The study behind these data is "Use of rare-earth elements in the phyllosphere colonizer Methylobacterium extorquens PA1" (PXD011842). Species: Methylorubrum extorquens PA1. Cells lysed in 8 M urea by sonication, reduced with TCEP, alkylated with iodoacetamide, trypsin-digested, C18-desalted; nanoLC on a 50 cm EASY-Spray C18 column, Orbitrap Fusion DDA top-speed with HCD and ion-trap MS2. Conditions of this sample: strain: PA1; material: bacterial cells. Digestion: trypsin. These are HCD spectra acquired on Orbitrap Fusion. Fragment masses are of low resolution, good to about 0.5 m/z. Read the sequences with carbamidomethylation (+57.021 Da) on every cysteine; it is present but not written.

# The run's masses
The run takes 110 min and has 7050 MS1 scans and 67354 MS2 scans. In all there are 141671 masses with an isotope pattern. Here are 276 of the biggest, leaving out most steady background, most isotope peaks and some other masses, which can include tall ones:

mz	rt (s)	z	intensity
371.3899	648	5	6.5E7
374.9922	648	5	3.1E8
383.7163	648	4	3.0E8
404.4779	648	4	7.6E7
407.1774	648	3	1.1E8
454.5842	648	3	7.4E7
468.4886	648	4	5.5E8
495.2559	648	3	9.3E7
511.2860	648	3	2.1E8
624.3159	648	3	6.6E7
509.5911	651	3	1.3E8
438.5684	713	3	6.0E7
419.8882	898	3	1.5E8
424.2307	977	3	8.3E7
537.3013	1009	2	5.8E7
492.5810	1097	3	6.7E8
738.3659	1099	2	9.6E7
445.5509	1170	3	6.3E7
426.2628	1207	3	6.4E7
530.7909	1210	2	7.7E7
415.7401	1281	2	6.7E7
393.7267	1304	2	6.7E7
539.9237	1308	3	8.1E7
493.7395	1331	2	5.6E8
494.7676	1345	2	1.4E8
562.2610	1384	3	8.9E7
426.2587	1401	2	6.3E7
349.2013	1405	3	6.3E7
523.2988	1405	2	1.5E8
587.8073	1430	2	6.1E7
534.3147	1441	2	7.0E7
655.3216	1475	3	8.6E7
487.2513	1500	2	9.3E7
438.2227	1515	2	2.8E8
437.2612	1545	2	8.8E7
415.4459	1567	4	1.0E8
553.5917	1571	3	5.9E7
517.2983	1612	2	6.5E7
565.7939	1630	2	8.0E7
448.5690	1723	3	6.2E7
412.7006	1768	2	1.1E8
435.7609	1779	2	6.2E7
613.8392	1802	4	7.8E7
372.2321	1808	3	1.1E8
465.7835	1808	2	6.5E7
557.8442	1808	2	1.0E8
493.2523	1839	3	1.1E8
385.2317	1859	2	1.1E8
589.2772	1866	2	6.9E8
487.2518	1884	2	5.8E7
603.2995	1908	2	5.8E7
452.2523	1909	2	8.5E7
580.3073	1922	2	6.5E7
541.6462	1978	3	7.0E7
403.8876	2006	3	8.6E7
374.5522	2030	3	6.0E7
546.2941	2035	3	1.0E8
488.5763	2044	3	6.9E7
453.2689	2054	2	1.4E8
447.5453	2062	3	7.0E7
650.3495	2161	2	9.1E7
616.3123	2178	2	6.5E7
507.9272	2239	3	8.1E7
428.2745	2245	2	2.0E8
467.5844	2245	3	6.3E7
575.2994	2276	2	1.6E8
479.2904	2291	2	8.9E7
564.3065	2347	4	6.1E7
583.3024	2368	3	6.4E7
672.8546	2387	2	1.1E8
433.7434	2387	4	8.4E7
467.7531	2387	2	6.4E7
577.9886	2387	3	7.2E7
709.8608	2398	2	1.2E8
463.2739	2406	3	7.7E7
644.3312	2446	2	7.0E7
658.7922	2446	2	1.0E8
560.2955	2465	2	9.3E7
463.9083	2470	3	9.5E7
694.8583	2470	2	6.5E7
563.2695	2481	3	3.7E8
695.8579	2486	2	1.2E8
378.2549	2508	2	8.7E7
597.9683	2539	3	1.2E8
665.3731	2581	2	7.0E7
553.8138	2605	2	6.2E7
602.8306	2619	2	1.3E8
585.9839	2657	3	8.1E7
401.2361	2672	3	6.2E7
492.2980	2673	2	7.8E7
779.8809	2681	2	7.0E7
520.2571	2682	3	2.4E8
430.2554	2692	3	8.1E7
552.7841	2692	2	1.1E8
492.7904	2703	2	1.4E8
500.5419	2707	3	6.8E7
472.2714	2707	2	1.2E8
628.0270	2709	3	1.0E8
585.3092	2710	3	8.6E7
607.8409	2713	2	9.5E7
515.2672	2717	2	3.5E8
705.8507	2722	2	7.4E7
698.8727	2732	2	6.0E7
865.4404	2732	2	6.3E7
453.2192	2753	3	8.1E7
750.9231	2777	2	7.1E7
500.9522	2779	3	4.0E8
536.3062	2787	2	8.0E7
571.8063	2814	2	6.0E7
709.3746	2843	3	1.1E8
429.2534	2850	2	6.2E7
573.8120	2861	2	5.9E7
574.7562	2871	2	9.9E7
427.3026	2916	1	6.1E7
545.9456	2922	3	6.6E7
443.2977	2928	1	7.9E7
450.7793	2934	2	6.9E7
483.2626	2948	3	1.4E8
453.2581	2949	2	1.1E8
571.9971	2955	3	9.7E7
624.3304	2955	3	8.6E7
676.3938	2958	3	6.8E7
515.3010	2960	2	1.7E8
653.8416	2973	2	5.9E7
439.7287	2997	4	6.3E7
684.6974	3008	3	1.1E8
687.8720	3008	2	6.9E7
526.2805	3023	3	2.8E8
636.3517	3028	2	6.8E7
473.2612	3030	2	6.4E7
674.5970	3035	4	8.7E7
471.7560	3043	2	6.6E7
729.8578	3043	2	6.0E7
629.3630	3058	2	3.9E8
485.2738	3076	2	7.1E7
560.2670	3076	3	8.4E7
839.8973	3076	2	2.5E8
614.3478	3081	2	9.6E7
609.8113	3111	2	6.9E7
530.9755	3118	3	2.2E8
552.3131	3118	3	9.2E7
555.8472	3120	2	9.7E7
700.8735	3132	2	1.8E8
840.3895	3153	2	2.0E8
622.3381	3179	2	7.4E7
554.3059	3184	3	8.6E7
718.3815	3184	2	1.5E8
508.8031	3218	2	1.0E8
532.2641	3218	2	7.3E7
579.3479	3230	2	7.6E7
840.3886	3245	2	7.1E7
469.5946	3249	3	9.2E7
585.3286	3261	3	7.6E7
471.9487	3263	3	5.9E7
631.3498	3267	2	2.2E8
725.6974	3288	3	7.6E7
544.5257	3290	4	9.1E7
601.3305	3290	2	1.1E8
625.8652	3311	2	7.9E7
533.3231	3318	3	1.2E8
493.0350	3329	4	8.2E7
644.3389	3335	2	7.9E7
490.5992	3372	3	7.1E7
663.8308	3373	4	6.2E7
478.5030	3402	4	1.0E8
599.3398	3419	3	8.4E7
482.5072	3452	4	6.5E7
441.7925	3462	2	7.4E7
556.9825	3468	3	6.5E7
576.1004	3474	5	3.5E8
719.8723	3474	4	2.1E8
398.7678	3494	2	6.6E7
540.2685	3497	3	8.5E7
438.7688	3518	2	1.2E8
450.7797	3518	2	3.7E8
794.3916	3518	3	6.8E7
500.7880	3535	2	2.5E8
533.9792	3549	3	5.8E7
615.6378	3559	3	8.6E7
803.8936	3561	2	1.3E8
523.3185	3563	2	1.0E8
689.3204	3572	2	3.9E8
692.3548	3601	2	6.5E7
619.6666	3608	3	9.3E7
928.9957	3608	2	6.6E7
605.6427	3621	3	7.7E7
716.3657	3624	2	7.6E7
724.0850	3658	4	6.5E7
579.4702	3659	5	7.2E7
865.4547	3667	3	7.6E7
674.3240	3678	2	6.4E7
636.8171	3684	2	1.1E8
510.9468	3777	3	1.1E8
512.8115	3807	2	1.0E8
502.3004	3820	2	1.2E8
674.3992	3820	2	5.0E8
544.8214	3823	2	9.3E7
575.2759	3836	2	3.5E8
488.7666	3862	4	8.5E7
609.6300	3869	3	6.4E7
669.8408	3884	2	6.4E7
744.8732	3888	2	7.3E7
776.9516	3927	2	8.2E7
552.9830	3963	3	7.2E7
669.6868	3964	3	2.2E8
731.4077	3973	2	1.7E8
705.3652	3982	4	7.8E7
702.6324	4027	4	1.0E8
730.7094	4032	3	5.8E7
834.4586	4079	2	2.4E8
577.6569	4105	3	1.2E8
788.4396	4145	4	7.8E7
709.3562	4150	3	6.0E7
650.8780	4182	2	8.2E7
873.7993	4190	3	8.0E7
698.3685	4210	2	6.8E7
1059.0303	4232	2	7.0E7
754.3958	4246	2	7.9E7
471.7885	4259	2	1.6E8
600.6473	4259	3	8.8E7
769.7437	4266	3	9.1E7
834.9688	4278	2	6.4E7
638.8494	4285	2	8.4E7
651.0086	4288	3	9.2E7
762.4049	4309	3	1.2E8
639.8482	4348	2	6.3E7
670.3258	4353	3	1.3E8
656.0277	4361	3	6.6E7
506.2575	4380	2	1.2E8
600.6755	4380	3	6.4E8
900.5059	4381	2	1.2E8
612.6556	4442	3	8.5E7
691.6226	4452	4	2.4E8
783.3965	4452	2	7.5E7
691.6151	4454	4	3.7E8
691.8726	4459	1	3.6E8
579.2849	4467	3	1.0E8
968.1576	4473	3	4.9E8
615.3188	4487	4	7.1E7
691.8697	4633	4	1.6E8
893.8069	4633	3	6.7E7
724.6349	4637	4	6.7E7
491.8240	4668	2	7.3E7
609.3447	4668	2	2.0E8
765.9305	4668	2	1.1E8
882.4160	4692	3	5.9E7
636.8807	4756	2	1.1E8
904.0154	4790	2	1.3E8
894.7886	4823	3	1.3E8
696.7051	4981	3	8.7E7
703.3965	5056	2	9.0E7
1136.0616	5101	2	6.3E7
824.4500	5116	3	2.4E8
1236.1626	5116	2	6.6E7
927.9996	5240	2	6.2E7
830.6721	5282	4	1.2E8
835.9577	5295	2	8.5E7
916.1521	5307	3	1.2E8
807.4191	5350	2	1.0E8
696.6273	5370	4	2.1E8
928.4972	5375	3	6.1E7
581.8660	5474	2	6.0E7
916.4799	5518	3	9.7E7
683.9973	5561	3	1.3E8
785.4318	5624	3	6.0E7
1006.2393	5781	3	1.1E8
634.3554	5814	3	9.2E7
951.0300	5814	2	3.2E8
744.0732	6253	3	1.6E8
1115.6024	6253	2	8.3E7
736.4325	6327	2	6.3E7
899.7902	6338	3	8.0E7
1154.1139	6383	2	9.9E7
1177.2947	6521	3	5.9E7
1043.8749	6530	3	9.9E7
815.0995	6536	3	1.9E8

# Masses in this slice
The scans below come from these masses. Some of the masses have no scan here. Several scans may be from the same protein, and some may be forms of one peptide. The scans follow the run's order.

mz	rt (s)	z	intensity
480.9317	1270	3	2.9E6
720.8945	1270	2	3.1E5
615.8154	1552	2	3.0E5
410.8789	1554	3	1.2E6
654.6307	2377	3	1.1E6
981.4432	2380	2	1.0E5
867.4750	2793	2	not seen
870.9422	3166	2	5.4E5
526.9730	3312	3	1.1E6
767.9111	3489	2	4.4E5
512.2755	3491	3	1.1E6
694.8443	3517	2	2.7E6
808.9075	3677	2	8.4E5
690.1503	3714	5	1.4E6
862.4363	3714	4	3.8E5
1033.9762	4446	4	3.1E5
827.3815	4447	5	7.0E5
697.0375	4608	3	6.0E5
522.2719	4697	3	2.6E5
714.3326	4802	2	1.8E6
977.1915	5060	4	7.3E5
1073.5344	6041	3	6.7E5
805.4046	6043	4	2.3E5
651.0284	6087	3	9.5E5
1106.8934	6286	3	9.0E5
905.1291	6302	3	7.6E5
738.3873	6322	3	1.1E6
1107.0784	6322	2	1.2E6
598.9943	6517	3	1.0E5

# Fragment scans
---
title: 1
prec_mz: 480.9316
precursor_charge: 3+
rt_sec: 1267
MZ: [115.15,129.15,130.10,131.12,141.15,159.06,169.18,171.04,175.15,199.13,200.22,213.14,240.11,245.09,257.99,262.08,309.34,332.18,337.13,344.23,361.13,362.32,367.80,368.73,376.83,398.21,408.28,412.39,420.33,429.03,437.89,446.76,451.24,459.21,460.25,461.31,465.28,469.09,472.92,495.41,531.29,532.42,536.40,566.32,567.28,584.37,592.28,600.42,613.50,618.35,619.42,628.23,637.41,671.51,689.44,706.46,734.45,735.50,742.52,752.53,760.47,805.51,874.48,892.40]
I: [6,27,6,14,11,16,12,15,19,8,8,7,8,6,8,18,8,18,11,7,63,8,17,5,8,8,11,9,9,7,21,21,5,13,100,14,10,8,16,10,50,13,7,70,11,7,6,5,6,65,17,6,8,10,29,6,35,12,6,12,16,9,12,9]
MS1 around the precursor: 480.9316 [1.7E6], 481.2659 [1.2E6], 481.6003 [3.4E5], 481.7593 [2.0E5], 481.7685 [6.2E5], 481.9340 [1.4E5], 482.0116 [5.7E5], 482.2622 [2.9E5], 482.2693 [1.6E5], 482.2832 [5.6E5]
Match: ESAKPAPAASAVVSR, 99%
Protein: a variant or close relative of Vitamin B12-dependent ribonucleotide reductase (Mchl_1231, B7KQ83, Methylorubrum extorquens)
Fragment matches: 175.15 y1 | 199.13 b2-H2O | 245.09 y2-NH3 | 262.08 y2 | 332.18 b7-H2O²⁺ | 344.23 y3-NH3 | 361.13 y3 | 362.32 y3 isotope | 367.80 b8-H2O²⁺ | 376.83 b8²⁺ | 398.21 b4-H2O | 412.39 b9²⁺ | 446.76 b10-H2O²⁺ | 460.25 y4 | 461.31 y4 isotope | 531.29 y5 | 532.42 y5 isotope | 566.32 b6-H2O | 584.37 b6 | 600.42 y6-H2O | 618.35 y6 | 619.42 y6 isotope | 689.44 y7 | 742.52 y8-H2O | 752.53 b8 | 760.47 y8

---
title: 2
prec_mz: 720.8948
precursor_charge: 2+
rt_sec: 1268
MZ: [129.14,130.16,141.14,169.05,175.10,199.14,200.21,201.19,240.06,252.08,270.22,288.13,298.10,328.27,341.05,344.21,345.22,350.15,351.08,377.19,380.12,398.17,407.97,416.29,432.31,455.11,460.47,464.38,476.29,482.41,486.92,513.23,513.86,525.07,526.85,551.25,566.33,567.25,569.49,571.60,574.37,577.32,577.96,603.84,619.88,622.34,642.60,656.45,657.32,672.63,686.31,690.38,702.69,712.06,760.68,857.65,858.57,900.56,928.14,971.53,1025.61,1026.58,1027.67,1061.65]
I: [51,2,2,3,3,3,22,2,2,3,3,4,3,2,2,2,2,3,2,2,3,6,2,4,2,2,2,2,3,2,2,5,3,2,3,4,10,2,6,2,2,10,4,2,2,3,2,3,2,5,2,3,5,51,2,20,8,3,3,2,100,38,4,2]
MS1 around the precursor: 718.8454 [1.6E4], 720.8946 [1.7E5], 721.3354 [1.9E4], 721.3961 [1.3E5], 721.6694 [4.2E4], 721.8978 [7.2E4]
Match: ESAKPAPAASAVVSR, 99%
Protein: a variant or close relative of Vitamin B12-dependent ribonucleotide reductase (Mchl_1231, B7KQ83, Methylorubrum extorquens)
Fragment matches: 175.10 y1 | 199.14 b2-H2O | 270.22 b3-H2O | 288.13 b3 | 345.22 y7²⁺ | 398.17 b4-H2O | 416.29 b4 | 566.33 b6-H2O | 577.32 y12²⁺ | 656.45 y14²⁺ | 712.06 p-H2O²⁺ | 857.65 y9 | 858.57 y9 isotope | 1025.61 y11 | 1026.58 y11 isotope

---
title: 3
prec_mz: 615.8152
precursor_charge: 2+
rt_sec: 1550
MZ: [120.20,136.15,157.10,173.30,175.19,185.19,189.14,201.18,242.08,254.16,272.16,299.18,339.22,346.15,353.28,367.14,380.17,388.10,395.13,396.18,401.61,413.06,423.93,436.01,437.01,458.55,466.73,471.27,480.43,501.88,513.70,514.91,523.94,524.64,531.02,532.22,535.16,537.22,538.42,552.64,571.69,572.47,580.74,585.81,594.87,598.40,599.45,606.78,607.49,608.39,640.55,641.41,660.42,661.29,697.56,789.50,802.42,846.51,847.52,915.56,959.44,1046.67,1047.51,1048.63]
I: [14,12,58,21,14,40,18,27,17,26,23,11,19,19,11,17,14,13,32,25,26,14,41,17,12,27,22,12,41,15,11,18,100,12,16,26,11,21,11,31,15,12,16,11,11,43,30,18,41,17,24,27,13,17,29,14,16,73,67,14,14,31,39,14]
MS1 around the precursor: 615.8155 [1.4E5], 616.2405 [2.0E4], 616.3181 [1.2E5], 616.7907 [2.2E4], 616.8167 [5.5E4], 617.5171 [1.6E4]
Match: ALSLGEQHGYR, 99%
Protein: Vitamin B12-dependent ribonucleotide reductase (Mchl_1231, B7KQ83, Methylorubrum extorquens)
Fragment matches: 136.15 Y immonium | 157.10 a2 or y1-H2O | 175.19 y1 | 185.19 b2 | 254.16 b3-H2O | 272.16 b3 | 367.14 b4-H2O | 395.13 y3 | 423.93 y7²⁺ | 480.43 y8²⁺ | 523.94 y9²⁺ | 532.22 y4 | 606.78 p-H2O²⁺ | 660.42 y5 | 789.50 y6 | 846.51 y7 | 959.44 y8 | 1046.67 y9

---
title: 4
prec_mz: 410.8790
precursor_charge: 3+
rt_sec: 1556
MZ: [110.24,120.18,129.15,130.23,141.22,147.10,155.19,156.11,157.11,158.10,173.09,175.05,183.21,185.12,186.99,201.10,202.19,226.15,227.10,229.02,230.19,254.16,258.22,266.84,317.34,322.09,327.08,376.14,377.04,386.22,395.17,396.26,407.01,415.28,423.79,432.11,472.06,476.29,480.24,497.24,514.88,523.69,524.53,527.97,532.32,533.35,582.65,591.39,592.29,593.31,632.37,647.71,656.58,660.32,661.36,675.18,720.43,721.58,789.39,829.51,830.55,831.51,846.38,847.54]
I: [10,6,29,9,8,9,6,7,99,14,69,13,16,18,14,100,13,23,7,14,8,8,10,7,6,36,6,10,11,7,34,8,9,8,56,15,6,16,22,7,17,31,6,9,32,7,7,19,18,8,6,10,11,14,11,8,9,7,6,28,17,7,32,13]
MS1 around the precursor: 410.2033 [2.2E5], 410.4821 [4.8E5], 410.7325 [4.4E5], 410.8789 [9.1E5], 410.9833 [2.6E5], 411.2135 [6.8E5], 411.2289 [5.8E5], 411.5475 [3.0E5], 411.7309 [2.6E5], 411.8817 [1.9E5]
The same neutral mass as scan 3, at another charge and at about the same time. Recurring here: that scan's y3, y4, y5, y6, y7, y7²⁺, y8²⁺ and y9²⁺.
Match: ALSLGEQHGYR, 99%
Protein: Vitamin B12-dependent ribonucleotide reductase (Mchl_1231, B7KQ83, Methylorubrum extorquens)
Fragment matches: 157.11 a2 or y1-H2O | 175.05 y1 | 185.12 b2 | 254.16 b3-H2O | 266.84 y4²⁺ | 386.22 y6-H2O²⁺ | 395.17 y3 | 396.26 y3 isotope | 423.79 y7²⁺ | 480.24 y8²⁺ | 514.88 y9-H2O²⁺ | 523.69 y9²⁺ | 532.32 y4 | 533.35 y4 isotope | 660.32 y5 | 789.39 y6 | 846.38 y7 | 847.54 y7 isotope

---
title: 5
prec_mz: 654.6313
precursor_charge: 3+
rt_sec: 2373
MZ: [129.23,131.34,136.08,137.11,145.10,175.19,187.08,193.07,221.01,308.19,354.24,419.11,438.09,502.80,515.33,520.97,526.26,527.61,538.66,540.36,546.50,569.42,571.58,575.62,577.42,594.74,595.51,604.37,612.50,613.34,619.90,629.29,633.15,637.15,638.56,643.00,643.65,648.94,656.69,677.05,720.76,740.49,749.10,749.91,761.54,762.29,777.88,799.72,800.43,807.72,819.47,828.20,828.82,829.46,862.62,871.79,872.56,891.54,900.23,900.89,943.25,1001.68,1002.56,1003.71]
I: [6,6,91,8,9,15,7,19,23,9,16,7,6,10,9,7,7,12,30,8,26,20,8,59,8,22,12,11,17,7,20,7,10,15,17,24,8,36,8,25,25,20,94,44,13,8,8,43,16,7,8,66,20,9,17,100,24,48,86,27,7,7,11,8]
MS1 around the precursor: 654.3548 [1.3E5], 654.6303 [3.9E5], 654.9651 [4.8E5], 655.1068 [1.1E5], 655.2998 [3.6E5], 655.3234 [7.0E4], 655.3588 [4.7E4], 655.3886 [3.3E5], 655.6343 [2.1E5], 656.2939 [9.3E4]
Match: YGSGTGSNFSMLRGENER, 99%
Protein: Vitamin B12-dependent ribonucleotide reductase (Mchl_1231, B7KQ83, Methylorubrum extorquens)
Fragment matches: 136.08 Y immonium | 175.19 y1 | 193.07 a2 | 221.01 b2 | 308.19 b3 | 502.80 y8²⁺ | 546.50 y9²⁺ | 604.37 y5 | 619.90 y10²⁺ | 648.94 p-H2O³⁺ | 677.05 y11²⁺ | 720.76 y12²⁺ | 749.10 y13²⁺ | 799.72 y14²⁺ | 828.20 y15²⁺ | 871.79 y16²⁺ | 900.23 y17²⁺

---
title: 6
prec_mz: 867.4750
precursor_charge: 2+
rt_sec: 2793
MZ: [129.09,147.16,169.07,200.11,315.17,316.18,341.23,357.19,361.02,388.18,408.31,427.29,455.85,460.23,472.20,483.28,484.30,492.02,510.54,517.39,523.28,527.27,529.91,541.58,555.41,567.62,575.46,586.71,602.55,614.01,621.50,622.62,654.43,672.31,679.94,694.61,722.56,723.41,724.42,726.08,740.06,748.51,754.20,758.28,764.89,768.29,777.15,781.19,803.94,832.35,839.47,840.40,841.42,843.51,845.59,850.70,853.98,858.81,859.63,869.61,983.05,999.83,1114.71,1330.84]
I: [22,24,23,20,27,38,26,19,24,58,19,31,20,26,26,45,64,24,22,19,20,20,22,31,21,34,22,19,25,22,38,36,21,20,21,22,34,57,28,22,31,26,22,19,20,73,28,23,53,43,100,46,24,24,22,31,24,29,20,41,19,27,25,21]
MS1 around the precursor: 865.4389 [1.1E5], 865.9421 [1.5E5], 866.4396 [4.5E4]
Match: AKGFTDDKIAAVEAGLK, 99%
Protein: Vitamin B12-dependent ribonucleotide reductase (Mchl_1231, B7KQ83, Methylorubrum extorquens)
Fragment matches: 129.09 y1-H2O | 147.16 y1 | 200.11 b2 | 388.18 y4 | 517.39 y5 | 758.28 y8 | 768.29 y15²⁺ | 832.35 y16²⁺ | 858.81 p-H2O²⁺ | 999.83 y10 | 1114.71 y11 | 1330.84 y13

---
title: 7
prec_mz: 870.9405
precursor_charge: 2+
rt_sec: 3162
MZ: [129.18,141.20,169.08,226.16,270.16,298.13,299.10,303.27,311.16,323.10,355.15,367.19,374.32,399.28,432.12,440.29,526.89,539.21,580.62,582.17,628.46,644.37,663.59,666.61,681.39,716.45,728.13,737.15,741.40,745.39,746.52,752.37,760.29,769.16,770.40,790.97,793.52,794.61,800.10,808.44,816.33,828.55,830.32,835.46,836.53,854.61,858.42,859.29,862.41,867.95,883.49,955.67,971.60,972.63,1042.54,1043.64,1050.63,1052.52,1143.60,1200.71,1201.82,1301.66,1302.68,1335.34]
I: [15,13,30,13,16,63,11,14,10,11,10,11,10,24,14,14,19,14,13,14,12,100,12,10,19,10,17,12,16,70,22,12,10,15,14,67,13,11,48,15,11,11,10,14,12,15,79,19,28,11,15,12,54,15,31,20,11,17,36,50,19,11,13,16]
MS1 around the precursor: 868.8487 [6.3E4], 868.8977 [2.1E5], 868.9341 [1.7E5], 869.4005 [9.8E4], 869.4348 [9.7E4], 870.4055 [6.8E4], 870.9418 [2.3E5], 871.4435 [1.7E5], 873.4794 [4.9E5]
Match: AAPAETGTALLTPDEAGR, 99%
Protein: NAD(+) diphosphatase (Mchl_4911, B7KSK8, Methylorubrum extorquens)
Fragment matches: 303.27 y3 | 311.16 b4 | 432.12 y4 | 440.29 b5 | 644.37 y6 | 681.39 b8-H2O | 745.39 y7 | 746.52 y7 isotope | 752.37 b9-H2O | 790.97 y16-H2O²⁺ | 800.10 y16²⁺ | 835.46 y17²⁺ | 858.42 y8 | 859.29 y8 isotope | 883.49 b10 | 971.60 y9 | 972.63 y9 isotope | 1042.54 y10 | 1043.64 y10 isotope | 1143.60 y11 | 1200.71 y12 | 1201.82 y12 isotope | 1301.66 y13

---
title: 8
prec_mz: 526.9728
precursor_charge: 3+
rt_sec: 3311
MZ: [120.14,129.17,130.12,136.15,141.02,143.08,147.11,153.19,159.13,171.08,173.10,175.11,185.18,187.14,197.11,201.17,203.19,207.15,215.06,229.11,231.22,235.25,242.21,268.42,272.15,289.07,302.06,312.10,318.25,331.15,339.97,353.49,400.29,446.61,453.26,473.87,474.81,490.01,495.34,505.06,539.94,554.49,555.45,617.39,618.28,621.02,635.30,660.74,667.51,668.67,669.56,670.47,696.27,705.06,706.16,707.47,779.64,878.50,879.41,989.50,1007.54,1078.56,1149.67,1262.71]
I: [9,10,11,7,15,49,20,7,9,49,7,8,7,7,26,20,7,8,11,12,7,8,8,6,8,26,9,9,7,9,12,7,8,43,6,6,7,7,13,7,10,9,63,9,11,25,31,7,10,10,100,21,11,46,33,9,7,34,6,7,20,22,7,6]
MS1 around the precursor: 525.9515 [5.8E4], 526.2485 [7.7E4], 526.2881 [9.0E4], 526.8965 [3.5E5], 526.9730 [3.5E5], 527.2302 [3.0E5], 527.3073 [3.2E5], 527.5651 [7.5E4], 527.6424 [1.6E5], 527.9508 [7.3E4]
Match: AVAPMPRPVTLDAIK, 98%
Protein: Ubiquinol-cytochrome C reductase (BK022_24800, A0A1S1P0I2, Methylorubrum extorquens)
Fragment matches: 129.17 y1-H2O | 130.12 y1-NH3 | 143.08 a2 | 147.11 y1 | 153.19 b2-H2O | 171.08 b2 | 242.21 b3 or y2-H2O | 331.15 y3 | 446.61 y12³⁺ or y4 | 555.45 y10²⁺ | 621.02 y11²⁺ | 669.56 y12²⁺ | 705.06 y13²⁺

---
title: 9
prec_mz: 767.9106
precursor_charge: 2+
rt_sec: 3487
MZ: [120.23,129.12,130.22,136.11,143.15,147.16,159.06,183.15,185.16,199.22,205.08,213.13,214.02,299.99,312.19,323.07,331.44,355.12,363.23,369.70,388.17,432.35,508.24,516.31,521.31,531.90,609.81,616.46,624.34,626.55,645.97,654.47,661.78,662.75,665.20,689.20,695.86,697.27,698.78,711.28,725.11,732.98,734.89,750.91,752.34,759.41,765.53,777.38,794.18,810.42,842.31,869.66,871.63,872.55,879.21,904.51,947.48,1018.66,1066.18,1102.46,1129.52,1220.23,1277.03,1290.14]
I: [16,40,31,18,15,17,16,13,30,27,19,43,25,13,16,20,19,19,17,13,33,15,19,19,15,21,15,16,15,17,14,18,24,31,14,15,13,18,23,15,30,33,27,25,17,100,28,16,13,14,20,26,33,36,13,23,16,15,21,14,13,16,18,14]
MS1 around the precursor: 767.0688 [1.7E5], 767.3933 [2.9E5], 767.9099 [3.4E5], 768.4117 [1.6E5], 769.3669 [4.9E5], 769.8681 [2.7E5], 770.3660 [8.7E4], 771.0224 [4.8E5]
Match: GFTDDKIAAVEAGLK, 98%
Protein: Vitamin B12-dependent ribonucleotide reductase (Mchl_1231, B7KQ83, Methylorubrum extorquens)
Fragment matches: 120.23 F immonium | 129.12 y1-H2O | 147.16 y1 | 205.08 b2 | 388.17 y4 | 508.24 a5 | 616.46 y6 | 777.38 b7 | 871.63 y9 | 1018.66 b10 | 1129.52 b11-H2O

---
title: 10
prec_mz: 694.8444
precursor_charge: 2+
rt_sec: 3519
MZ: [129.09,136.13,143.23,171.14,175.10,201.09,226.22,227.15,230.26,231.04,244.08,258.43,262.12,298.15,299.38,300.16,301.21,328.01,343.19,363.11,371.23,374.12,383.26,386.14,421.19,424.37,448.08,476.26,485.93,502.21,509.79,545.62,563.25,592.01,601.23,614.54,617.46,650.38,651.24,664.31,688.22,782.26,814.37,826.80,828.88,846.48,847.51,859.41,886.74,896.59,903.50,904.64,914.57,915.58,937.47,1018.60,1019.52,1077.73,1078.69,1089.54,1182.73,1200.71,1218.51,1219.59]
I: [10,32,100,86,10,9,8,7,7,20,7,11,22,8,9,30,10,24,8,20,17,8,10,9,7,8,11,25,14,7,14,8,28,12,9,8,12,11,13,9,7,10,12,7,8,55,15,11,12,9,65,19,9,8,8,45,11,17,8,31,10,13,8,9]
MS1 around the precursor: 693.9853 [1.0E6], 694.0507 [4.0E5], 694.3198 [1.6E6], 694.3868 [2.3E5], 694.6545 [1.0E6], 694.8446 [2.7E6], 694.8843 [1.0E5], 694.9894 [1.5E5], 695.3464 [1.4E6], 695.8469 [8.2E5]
Match: AVEADGPWSLTSR, 99%
Protein: Vitamin B12-dependent ribonucleotide reductase (Mchl_1231, B7KQ83, Methylorubrum extorquens)
Fragment matches: 143.23 a2 | 171.14 b2 | 175.10 y1 | 244.08 y2-H2O | 262.12 y2 | 300.16 b3 | 343.19 a4 | 363.11 y3 | 371.23 b4 | 476.26 y4 | 509.79 y9²⁺ | 545.62 y10²⁺ | 563.25 y5 | 846.48 y7 | 847.51 y7 isotope | 903.50 y8 | 904.64 y8 isotope | 1018.60 y9 | 1019.52 y9 isotope | 1089.54 y10 | 1218.51 y11

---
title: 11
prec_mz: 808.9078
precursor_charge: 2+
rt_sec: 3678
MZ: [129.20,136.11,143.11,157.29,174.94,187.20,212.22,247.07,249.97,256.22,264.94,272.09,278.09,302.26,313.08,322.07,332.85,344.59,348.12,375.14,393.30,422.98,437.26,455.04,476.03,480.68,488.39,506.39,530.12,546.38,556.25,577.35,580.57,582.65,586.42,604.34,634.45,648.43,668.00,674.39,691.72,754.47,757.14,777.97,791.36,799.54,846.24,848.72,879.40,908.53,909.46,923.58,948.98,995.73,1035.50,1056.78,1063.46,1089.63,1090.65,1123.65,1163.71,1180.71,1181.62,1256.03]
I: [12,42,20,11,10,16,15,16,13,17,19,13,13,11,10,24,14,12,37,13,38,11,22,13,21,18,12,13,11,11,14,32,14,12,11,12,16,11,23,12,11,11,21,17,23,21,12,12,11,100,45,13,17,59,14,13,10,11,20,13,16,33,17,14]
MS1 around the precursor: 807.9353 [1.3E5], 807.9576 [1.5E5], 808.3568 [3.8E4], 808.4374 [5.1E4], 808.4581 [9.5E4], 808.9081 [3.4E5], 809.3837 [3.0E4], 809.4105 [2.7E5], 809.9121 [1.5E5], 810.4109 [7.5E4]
Match: YTTAGQSPYAAIAFR, 99%
Protein: Vitamin B12-dependent ribonucleotide reductase (Mchl_1231, B7KQ83, Methylorubrum extorquens)
Fragment matches: 247.07 b2-H2O | 348.12 b3-H2O | 393.30 y3 | 437.26 b4 | 455.04 y8²⁺ | 488.39 y4-H2O | 506.39 y4 | 577.35 y5 | 604.34 b6-H2O | 648.43 y6 | 908.53 y8 | 909.46 y8 isotope | 995.73 y9 | 1123.65 y10 | 1180.71 y11 | 1181.62 y11 isotope

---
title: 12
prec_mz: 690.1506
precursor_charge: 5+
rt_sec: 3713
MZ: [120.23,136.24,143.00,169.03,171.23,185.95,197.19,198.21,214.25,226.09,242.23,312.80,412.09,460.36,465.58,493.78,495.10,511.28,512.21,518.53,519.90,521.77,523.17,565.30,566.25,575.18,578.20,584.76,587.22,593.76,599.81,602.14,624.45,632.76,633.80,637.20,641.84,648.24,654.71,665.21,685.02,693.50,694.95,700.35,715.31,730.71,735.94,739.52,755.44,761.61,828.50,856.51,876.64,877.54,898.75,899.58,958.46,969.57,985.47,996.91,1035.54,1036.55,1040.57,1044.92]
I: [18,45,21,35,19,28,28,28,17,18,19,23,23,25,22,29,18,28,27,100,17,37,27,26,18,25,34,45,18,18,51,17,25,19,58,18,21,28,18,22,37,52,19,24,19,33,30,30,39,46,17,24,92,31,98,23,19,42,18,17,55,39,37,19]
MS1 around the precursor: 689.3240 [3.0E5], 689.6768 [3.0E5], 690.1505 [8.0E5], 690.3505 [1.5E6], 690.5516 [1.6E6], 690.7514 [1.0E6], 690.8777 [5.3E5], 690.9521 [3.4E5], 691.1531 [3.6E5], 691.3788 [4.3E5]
Match: AAHGEVAGYEGLNVSPVPLDHANIPQADIGAHAR, 99%
Protein: Vitamin B12-dependent ribonucleotide reductase (Mchl_1231, B7KQ83, Methylorubrum extorquens)
Fragment matches: 136.24 Y immonium | 143.00 b2 | 312.80 y6²⁺ | 511.28 y5 | 518.53 y10²⁺ | 521.77 b11²⁺ | 565.30 b6 | 575.18 y11²⁺ | 599.81 y17³⁺ | 624.45 y6 | 632.76 y18³⁺ | 685.02 b14²⁺ | 693.50 b8 | 735.94 y14²⁺ | 739.52 y7 | 828.50 a9 | 856.51 b9 | 898.75 y17²⁺ | 985.47 b10 | 996.91 y19²⁺ | 1035.54 y10 | 1036.55 y10 isotope

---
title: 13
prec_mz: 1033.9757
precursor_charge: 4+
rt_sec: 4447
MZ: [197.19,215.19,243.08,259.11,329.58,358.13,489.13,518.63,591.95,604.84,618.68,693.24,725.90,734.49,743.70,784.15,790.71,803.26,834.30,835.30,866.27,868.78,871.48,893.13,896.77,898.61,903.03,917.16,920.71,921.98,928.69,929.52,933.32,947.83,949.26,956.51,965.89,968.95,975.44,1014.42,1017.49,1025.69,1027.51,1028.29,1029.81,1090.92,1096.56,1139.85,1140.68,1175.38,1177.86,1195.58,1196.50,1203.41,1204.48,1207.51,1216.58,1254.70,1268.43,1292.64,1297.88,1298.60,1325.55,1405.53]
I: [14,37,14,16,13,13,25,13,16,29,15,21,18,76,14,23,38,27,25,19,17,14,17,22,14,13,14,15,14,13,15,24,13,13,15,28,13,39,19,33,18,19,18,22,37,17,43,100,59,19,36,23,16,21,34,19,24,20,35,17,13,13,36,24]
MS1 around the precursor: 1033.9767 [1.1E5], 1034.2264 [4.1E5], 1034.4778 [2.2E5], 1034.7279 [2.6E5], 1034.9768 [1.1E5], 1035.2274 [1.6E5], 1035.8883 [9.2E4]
Match: EIEAANTHVCGAMTLEGAPFLKPEHYAVFDCANPCGR, 99%
Protein: Vitamin B12-dependent ribonucleotide reductase (Mchl_1231, B7KQ83, Methylorubrum extorquens)
Fragment matches: 215.19 a2 | 243.08 b2 | 489.13 y4 | 591.95 b11²⁺ | 784.15 y13²⁺ or y20³⁺ | 834.30 y7 | 866.27 b8 | 893.13 b17²⁺ | 928.69 b18²⁺ | 949.26 y8 | 1017.49 y17²⁺ | 1029.81 p-H2O⁴⁺ | 1090.92 y18²⁺ | 1096.56 y9 | 1139.85 y19²⁺ | 1175.38 y20²⁺ | 1177.86 b32³⁺ | 1195.58 y10 | 1196.50 y10 isotope | 1207.51 y32³⁺ | 1254.70 y34³⁺ | 1268.43 y22²⁺ | 1297.88 y35³⁺

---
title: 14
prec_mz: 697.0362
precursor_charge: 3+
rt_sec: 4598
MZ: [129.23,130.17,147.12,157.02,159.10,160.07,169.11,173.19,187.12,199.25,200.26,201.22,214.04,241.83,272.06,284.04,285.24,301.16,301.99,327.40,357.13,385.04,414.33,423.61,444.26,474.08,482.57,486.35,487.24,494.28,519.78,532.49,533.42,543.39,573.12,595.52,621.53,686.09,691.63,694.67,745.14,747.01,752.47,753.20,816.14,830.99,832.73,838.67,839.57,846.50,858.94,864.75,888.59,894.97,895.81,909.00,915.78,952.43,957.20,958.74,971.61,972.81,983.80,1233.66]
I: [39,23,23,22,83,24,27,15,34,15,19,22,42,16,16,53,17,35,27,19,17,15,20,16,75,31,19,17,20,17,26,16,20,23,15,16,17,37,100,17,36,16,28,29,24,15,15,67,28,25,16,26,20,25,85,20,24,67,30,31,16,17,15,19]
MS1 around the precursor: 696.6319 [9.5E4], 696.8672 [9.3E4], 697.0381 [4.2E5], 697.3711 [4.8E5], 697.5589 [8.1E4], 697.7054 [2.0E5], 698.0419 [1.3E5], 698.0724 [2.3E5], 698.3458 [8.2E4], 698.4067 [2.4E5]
Match: WNLGDDFLKDTLKVPAEK, 99%
Protein: Vitamin B12-dependent ribonucleotide reductase (Mchl_1231, B7KQ83, Methylorubrum extorquens)
Fragment matches: 129.23 y1-H2O | 147.12 y1 | 159.10 W immonium | 284.04 b2-NH3 | 301.16 b2 | 414.33 b3 | 444.26 y4 | 543.39 y5 | 621.53 y11²⁺ | 752.47 y13²⁺ | 838.67 y15²⁺ | 894.97 y16²⁺ | 952.43 y17²⁺

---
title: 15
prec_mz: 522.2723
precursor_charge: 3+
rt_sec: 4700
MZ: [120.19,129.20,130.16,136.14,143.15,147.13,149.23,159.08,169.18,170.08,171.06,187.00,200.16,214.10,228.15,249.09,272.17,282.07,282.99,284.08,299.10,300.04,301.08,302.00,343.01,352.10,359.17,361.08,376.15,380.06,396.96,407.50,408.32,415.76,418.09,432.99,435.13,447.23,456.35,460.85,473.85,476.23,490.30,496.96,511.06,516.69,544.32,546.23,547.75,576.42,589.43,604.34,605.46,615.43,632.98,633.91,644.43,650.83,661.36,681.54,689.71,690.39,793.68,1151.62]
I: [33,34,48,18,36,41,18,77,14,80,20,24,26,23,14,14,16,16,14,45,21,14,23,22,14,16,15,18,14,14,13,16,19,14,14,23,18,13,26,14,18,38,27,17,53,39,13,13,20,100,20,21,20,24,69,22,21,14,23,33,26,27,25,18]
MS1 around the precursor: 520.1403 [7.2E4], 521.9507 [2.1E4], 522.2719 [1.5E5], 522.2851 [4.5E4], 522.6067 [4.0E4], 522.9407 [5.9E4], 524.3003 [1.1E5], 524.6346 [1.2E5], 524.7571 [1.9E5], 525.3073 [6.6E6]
Relative to scan 14, this peptide measures about 524.29 Da lighter. Recurring here: that scan's b2 and y1. Moved by the same mass, divided by the ion's charge: scan 14's y11²⁺ to 359.17 (y6²⁺ here), y13²⁺ to 490.30 (y8²⁺ here), y15²⁺ to 576.42 (y10²⁺ here), y16²⁺ to 632.98 (y11²⁺ here).
Match: WNLGDDFLKDTLK, 99%
Protein: Vitamin B12-dependent ribonucleotide reductase (Mchl_1231, B7KQ83, Methylorubrum extorquens)
Fragment matches: 120.19 F immonium | 129.20 y1-H2O | 147.13 y1 | 159.08 W immonium | 284.08 b2-NH3 | 301.08 b2 | 359.17 y6²⁺ | 361.08 y3 | 415.76 b7-H2O²⁺ | 432.99 y7²⁺ | 476.23 y4 | 490.30 y8²⁺ | 547.75 y9²⁺ | 576.42 y10²⁺ | 604.34 y5 | 632.98 y11²⁺ | 644.43 b11-H2O²⁺ | 689.71 y12²⁺ | 1151.62 y10

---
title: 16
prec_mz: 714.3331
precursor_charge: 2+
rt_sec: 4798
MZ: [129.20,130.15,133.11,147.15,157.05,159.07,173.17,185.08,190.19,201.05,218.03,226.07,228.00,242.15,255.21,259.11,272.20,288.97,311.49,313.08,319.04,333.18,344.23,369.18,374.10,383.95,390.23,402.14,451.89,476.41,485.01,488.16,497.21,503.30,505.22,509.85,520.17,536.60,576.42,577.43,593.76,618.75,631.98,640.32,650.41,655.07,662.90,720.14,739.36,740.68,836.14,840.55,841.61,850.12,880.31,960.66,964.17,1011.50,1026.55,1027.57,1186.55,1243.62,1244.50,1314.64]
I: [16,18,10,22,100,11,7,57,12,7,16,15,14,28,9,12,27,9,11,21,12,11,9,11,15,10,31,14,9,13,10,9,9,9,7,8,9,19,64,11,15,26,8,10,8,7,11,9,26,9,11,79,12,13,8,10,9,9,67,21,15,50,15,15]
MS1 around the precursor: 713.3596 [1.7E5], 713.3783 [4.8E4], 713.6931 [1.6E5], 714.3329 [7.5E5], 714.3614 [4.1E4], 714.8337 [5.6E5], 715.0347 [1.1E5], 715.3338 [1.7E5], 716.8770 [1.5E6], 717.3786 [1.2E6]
Match: LAGCWTYWGWK, 99%
Protein: Vitamin B12-dependent ribonucleotide reductase (Mchl_1231, B7KQ83, Methylorubrum extorquens)
Fragment matches: 129.20 y1-H2O | 130.15 y1-NH3 | 147.15 y1 | 157.05 a2 | 159.07 W immonium | 185.08 b2 | 242.15 b3 | 333.18 y2 | 390.23 y3 | 402.14 b4 | 576.42 y4 | 577.43 y4 isotope | 593.76 y8²⁺ | 739.36 y5 | 840.55 y6 | 841.61 y6 isotope | 1026.55 y7 | 1027.57 y7 isotope | 1186.55 y8 | 1243.62 y9 | 1244.50 y9 isotope | 1314.64 y10

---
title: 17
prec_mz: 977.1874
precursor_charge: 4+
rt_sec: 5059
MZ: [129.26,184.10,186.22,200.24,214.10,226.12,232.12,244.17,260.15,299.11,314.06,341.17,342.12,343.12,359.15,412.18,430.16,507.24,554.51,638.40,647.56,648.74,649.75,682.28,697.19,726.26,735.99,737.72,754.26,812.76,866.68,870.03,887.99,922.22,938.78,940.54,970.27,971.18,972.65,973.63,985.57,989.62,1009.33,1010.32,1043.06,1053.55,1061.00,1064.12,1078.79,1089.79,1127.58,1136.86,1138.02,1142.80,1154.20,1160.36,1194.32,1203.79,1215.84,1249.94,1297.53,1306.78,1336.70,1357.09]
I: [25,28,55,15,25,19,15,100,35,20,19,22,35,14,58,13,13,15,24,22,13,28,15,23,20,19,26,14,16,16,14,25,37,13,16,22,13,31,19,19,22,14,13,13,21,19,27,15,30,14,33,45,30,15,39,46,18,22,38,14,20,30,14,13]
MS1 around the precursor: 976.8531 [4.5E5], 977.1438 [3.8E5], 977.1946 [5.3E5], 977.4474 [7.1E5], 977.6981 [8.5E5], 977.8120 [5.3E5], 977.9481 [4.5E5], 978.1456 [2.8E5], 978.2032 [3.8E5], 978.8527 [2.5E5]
Match: QMVAPNSPQWFNTGLHWAYGIDGPSQGHFYCDPK, 60%
Protein: Vitamin B12-dependent ribonucleotide reductase (Mchl_1231, B7KQ83, Methylorubrum extorquens), if the peptide is right
Fragment matches: 226.12 y2-H2O | 232.12 a2 | 244.17 y2 | 260.15 b2 or y4²⁺ | 341.17 b3-H2O or y3-H2O | 359.15 y3 or b3 | 412.18 b4-H2O | 430.16 b4 | 682.28 y5 | 972.65 p-H2O⁴⁺ | 1127.58 y29³⁺

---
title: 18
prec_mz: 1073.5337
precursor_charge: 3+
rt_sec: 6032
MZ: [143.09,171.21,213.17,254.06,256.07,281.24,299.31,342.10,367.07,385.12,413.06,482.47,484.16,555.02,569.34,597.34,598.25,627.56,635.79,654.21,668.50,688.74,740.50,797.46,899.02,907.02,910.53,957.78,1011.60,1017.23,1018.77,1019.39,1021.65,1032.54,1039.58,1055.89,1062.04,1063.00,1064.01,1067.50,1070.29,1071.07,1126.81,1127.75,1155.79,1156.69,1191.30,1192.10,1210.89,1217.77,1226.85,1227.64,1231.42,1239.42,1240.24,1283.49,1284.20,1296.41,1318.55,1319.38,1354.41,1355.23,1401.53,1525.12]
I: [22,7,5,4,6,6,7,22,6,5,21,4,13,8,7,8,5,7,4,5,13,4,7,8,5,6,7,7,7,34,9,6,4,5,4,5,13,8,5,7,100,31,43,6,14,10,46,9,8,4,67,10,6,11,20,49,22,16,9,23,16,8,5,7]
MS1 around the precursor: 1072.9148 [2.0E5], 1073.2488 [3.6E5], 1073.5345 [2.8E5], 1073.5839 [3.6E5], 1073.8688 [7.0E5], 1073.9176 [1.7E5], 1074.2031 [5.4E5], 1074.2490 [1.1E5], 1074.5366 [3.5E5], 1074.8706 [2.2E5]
Match: AVPDEAALAELPEEERFVSEISATQVFDR, 90%
Protein: Vitamin B12-dependent ribonucleotide reductase (Mchl_1231, B7KQ83, Methylorubrum extorquens)
Fragment matches: 143.09 a2 | 171.21 b2 | 484.16 a5 or b10²⁺ | 654.21 b7 | 1017.23 y27³⁺ | 1021.65 y17²⁺ | 1070.29 y18²⁺ | 1126.81 y19²⁺ | 1191.30 y20²⁺ | 1217.77 y21-H2O²⁺ | 1226.85 y21²⁺ | 1283.49 y22²⁺ | 1318.55 y23²⁺ | 1354.41 y24²⁺

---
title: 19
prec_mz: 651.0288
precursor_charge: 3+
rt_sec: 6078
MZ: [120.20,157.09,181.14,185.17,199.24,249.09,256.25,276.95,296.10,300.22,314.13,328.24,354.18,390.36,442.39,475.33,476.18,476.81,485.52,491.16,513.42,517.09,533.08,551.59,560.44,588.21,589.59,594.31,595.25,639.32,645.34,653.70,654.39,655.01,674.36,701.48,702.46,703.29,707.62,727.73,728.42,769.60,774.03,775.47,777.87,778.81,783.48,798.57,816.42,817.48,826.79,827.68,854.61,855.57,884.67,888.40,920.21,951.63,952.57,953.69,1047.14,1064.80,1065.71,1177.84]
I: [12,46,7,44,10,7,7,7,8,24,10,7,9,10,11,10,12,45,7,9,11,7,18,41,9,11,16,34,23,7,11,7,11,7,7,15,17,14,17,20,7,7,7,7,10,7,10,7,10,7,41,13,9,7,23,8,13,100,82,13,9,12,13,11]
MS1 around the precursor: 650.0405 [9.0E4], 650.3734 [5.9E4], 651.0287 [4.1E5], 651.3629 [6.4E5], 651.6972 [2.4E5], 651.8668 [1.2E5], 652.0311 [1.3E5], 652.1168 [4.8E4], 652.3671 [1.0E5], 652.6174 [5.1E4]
Match: LADPTFELLPFLGFSKR, 99%
Protein: Vitamin B12-dependent ribonucleotide reductase (Mchl_1231, B7KQ83, Methylorubrum extorquens)
Fragment matches: 120.20 F immonium | 157.09 a2 or y1-H2O | 185.17 b2 | 300.22 b3 | 354.18 y6²⁺ | 390.36 y3 | 476.18 y8²⁺ | 485.52 y12³⁺ | 533.08 y9²⁺ | 551.59 y14³⁺ | 589.59 y10²⁺ | 594.31 y5 | 707.62 y6 | 727.73 y12²⁺ | 777.87 y13²⁺ | 826.79 y14²⁺ | 854.61 y7 | 951.63 y8 | 1064.80 y9 | 1177.84 y10

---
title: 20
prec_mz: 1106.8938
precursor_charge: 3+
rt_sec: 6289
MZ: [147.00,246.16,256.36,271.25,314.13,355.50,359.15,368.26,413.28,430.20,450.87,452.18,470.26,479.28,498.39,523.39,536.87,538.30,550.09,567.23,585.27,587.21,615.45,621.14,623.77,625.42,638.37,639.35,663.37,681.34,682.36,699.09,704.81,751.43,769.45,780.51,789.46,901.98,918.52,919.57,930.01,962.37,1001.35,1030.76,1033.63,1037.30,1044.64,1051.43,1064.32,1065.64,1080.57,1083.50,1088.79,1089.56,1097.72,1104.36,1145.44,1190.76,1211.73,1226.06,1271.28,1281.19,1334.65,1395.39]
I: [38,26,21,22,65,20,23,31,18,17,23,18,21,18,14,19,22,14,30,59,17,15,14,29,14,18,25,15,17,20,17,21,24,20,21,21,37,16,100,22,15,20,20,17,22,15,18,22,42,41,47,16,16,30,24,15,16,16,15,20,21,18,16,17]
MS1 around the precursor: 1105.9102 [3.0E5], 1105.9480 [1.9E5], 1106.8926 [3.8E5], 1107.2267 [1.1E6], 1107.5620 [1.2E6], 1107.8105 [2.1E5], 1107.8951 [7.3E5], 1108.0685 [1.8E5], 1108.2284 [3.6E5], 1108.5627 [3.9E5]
Match: NAQATVIAPTGTIGLVMDCDTTGIEPDFALVK, 90%
Protein: Vitamin B12-dependent ribonucleotide reductase (Mchl_1231, B7KQ83, Methylorubrum extorquens)
Fragment matches: 147.00 y1 | 246.16 y2 | 314.13 b3 | 359.15 y3 | 413.28 y4-NH3 | 430.20 y4 | 567.23 b6-H2O | 585.27 b6 | 681.34 b7-NH3 | 751.43 b8-H2O | 769.45 b8 | 789.46 y7 | 918.52 y8 | 919.57 y8 isotope | 1065.64 b21²⁺ | 1097.72 y20²⁺

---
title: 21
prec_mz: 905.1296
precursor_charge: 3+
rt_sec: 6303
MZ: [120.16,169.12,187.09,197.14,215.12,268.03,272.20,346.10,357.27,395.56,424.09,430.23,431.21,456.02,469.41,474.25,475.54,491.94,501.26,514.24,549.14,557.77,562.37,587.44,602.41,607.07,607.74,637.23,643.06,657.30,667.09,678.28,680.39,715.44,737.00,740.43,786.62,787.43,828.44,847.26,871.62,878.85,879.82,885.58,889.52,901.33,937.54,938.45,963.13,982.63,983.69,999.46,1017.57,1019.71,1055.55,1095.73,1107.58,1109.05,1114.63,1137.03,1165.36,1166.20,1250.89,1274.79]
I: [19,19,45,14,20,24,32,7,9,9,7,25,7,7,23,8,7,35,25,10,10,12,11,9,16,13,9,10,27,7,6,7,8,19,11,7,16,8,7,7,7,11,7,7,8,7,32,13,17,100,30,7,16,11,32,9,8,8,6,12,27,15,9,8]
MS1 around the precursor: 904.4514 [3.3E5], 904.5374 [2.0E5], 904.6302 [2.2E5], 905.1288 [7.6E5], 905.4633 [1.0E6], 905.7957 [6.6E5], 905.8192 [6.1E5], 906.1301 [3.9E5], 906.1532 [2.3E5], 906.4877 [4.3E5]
Match: TLGLGYANIGGLLMTMGLPYDSDKGR, 90%
Protein: Vitamin B12-dependent ribonucleotide reductase (Mchl_1231, B7KQ83, Methylorubrum extorquens)
Fragment matches: 187.09 a2 | 197.14 b2-H2O | 215.12 b2 or y2-NH3 | 272.20 b3 | 357.27 a4 | 469.41 y8²⁺ | 475.54 y4 | 562.37 y5 | 587.44 b6-H2O | 680.39 y19³⁺ | 871.62 y25³⁺ | 885.58 b9-H2O | 937.54 y8 or b19²⁺ | 999.46 b11-H2O | 1017.57 b11 | 1019.71 y19²⁺ | 1107.58 y10 | 1137.03 y21²⁺ | 1165.36 y22²⁺

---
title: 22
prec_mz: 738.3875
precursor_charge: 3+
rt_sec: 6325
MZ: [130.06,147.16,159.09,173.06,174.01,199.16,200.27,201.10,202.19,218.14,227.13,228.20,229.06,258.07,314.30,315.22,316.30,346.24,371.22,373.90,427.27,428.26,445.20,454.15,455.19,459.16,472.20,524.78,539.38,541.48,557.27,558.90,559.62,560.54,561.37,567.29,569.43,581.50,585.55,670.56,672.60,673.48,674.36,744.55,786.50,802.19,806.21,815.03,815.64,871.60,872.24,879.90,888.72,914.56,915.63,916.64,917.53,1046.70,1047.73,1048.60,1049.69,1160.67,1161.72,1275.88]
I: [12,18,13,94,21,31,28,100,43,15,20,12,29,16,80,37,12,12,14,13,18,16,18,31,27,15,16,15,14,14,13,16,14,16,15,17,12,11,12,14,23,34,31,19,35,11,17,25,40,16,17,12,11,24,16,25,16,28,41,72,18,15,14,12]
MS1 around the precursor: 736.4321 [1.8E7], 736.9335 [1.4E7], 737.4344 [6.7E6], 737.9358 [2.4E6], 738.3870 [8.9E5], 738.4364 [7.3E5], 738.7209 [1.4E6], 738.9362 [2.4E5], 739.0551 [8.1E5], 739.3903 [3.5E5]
Match: LDGISVPESWSQVAADVLAQK, 90%
Protein: Vitamin B12-dependent ribonucleotide reductase (Mchl_1231, B7KQ83, Methylorubrum extorquens)
Fragment matches: 130.06 y1-NH3 | 147.16 y1 | 159.09 W immonium | 201.10 a2 | 229.06 b2 | 258.07 a3 or y2-NH3 | 346.24 y3 | 459.16 y4 | 541.48 y5-NH3 | 567.29 b6-H2O | 585.55 b6 | 673.48 y6 | 744.55 y7 | 815.03 y15²⁺ | 815.64 y8 | 914.56 y9 | 915.63 y9 isotope

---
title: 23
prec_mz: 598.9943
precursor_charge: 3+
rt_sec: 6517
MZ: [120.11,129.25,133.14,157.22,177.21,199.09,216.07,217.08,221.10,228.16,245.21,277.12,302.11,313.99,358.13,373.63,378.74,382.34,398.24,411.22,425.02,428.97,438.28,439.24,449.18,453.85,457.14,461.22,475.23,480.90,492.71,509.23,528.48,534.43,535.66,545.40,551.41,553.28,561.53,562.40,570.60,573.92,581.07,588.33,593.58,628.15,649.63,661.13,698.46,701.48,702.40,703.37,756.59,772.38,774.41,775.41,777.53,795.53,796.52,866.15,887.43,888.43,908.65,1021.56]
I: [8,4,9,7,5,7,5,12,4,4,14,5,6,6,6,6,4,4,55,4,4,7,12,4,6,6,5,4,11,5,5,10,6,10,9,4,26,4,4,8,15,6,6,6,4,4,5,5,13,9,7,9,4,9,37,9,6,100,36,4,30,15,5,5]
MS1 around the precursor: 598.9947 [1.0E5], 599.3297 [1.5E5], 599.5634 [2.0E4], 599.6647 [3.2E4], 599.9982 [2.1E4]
Against scan 19, this peptide measures about 156.10 Da lighter. Moved by the same mass, divided by the ion's charge: scan 19's y5 to 438.28 (y4 here), y6 to 551.41 (y5 here), y7 to 698.46 (y6 here), y8 to 795.53 (y7 here), y8²⁺ to 398.24 (y7²⁺ here).
Match: LADPTFELLPFLGFSK, 90%
Protein: Vitamin B12-dependent ribonucleotide reductase (Mchl_1231, B7KQ83, Methylorubrum extorquens)
Fragment matches: 120.11 F immonium | 157.22 a2 | 217.08 y2-NH3 | 398.24 y7²⁺ | 438.28 y4 | 439.24 y4 isotope | 534.43 y5-NH3 | 551.41 y5 | 649.63 y11²⁺ | 698.46 y6 | 772.38 b14-H2O²⁺ | 774.41 b7 | 775.41 b7 isotope | 777.53 y7-H2O | 795.53 y7 | 796.52 y7 isotope | 887.43 b8 | 888.43 b8 isotope | 908.65 y8 | 1021.56 y9

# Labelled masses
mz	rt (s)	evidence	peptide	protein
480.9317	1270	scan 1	ESAKPAPAASAVVSR	a variant or close relative of Vitamin B12-dependent ribonucleotide reductase (B7KQ83)
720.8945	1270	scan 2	ESAKPAPAASAVVSR	a variant or close relative of Vitamin B12-dependent ribonucleotide reductase (B7KQ83)
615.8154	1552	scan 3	ALSLGEQHGYR	Vitamin B12-dependent ribonucleotide reductase (B7KQ83)
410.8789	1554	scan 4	ALSLGEQHGYR	Vitamin B12-dependent ribonucleotide reductase (B7KQ83)
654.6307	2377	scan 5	YGSGTGSNFSMLRGENER	Vitamin B12-dependent ribonucleotide reductase (B7KQ83)
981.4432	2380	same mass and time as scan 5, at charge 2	YGSGTGSNFSMLRGENER	Vitamin B12-dependent ribonucleotide reductase (B7KQ83)
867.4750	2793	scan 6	AKGFTDDKIAAVEAGLK	Vitamin B12-dependent ribonucleotide reductase (B7KQ83)
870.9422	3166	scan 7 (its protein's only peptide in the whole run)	AAPAETGTALLTPDEAGR	NAD(+) diphosphatase (B7KSK8) (rests on one peptide)
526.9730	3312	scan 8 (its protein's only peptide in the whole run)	AVAPMPRPVTLDAIK	Ubiquinol-cytochrome C reductase (A0A1S1P0I2) (rests on one peptide)
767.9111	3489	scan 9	GFTDDKIAAVEAGLK	Vitamin B12-dependent ribonucleotide reductase (B7KQ83)
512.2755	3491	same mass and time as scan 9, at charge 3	GFTDDKIAAVEAGLK	Vitamin B12-dependent ribonucleotide reductase (B7KQ83)
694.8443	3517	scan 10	AVEADGPWSLTSR	Vitamin B12-dependent ribonucleotide reductase (B7KQ83)
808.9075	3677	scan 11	YTTAGQSPYAAIAFR	Vitamin B12-dependent ribonucleotide reductase (B7KQ83)
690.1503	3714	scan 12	AAHGEVAGYEGLNVSPVPLDHANIPQADIGAHAR	Vitamin B12-dependent ribonucleotide reductase (B7KQ83)
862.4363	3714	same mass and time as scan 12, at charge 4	AAHGEVAGYEGLNVSPVPLDHANIPQADIGAHAR	Vitamin B12-dependent ribonucleotide reductase (B7KQ83)
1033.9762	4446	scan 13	EIEAANTHVCGAMTLEGAPFLKPEHYAVFDCANPCGR	Vitamin B12-dependent ribonucleotide reductase (B7KQ83)
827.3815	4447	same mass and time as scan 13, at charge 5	EIEAANTHVCGAMTLEGAPFLKPEHYAVFDCANPCGR	Vitamin B12-dependent ribonucleotide reductase (B7KQ83)
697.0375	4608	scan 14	WNLGDDFLKDTLKVPAEK	Vitamin B12-dependent ribonucleotide reductase (B7KQ83)
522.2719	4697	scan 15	WNLGDDFLKDTLK	Vitamin B12-dependent ribonucleotide reductase (B7KQ83)
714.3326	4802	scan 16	LAGCWTYWGWK	Vitamin B12-dependent ribonucleotide reductase (B7KQ83)
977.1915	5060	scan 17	QMVAPNSPQWFNTGLHWAYGIDGPSQGHFYCDPK (uncertain)	Vitamin B12-dependent ribonucleotide reductase (B7KQ83), if the peptide is right
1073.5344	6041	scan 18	AVPDEAALAELPEEERFVSEISATQVFDR	Vitamin B12-dependent ribonucleotide reductase (B7KQ83)
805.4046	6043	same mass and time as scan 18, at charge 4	AVPDEAALAELPEEERFVSEISATQVFDR	Vitamin B12-dependent ribonucleotide reductase (B7KQ83)
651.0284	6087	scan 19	LADPTFELLPFLGFSKR	Vitamin B12-dependent ribonucleotide reductase (B7KQ83)
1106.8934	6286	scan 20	NAQATVIAPTGTIGLVMDCDTTGIEPDFALVK	Vitamin B12-dependent ribonucleotide reductase (B7KQ83)
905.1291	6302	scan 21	TLGLGYANIGGLLMTMGLPYDSDKGR	Vitamin B12-dependent ribonucleotide reductase (B7KQ83)
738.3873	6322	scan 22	LDGISVPESWSQVAADVLAQK	Vitamin B12-dependent ribonucleotide reductase (B7KQ83)
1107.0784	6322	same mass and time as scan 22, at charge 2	LDGISVPESWSQVAADVLAQK	Vitamin B12-dependent ribonucleotide reductase (B7KQ83)
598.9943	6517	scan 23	LADPTFELLPFLGFSK	Vitamin B12-dependent ribonucleotide reductase (B7KQ83)

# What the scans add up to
- Scans 1, 2, 3, 4, 5, 6, 9, 10, 11, 12, 13, 14, 15, 16, 18, 19, 20, 21, 22 and 23: 18 peptides of Vitamin B12-dependent ribonucleotide reductase (Mchl_1231, B7KQ83, Methylorubrum extorquens) or of its close relatives. Scan 17 may belong here too.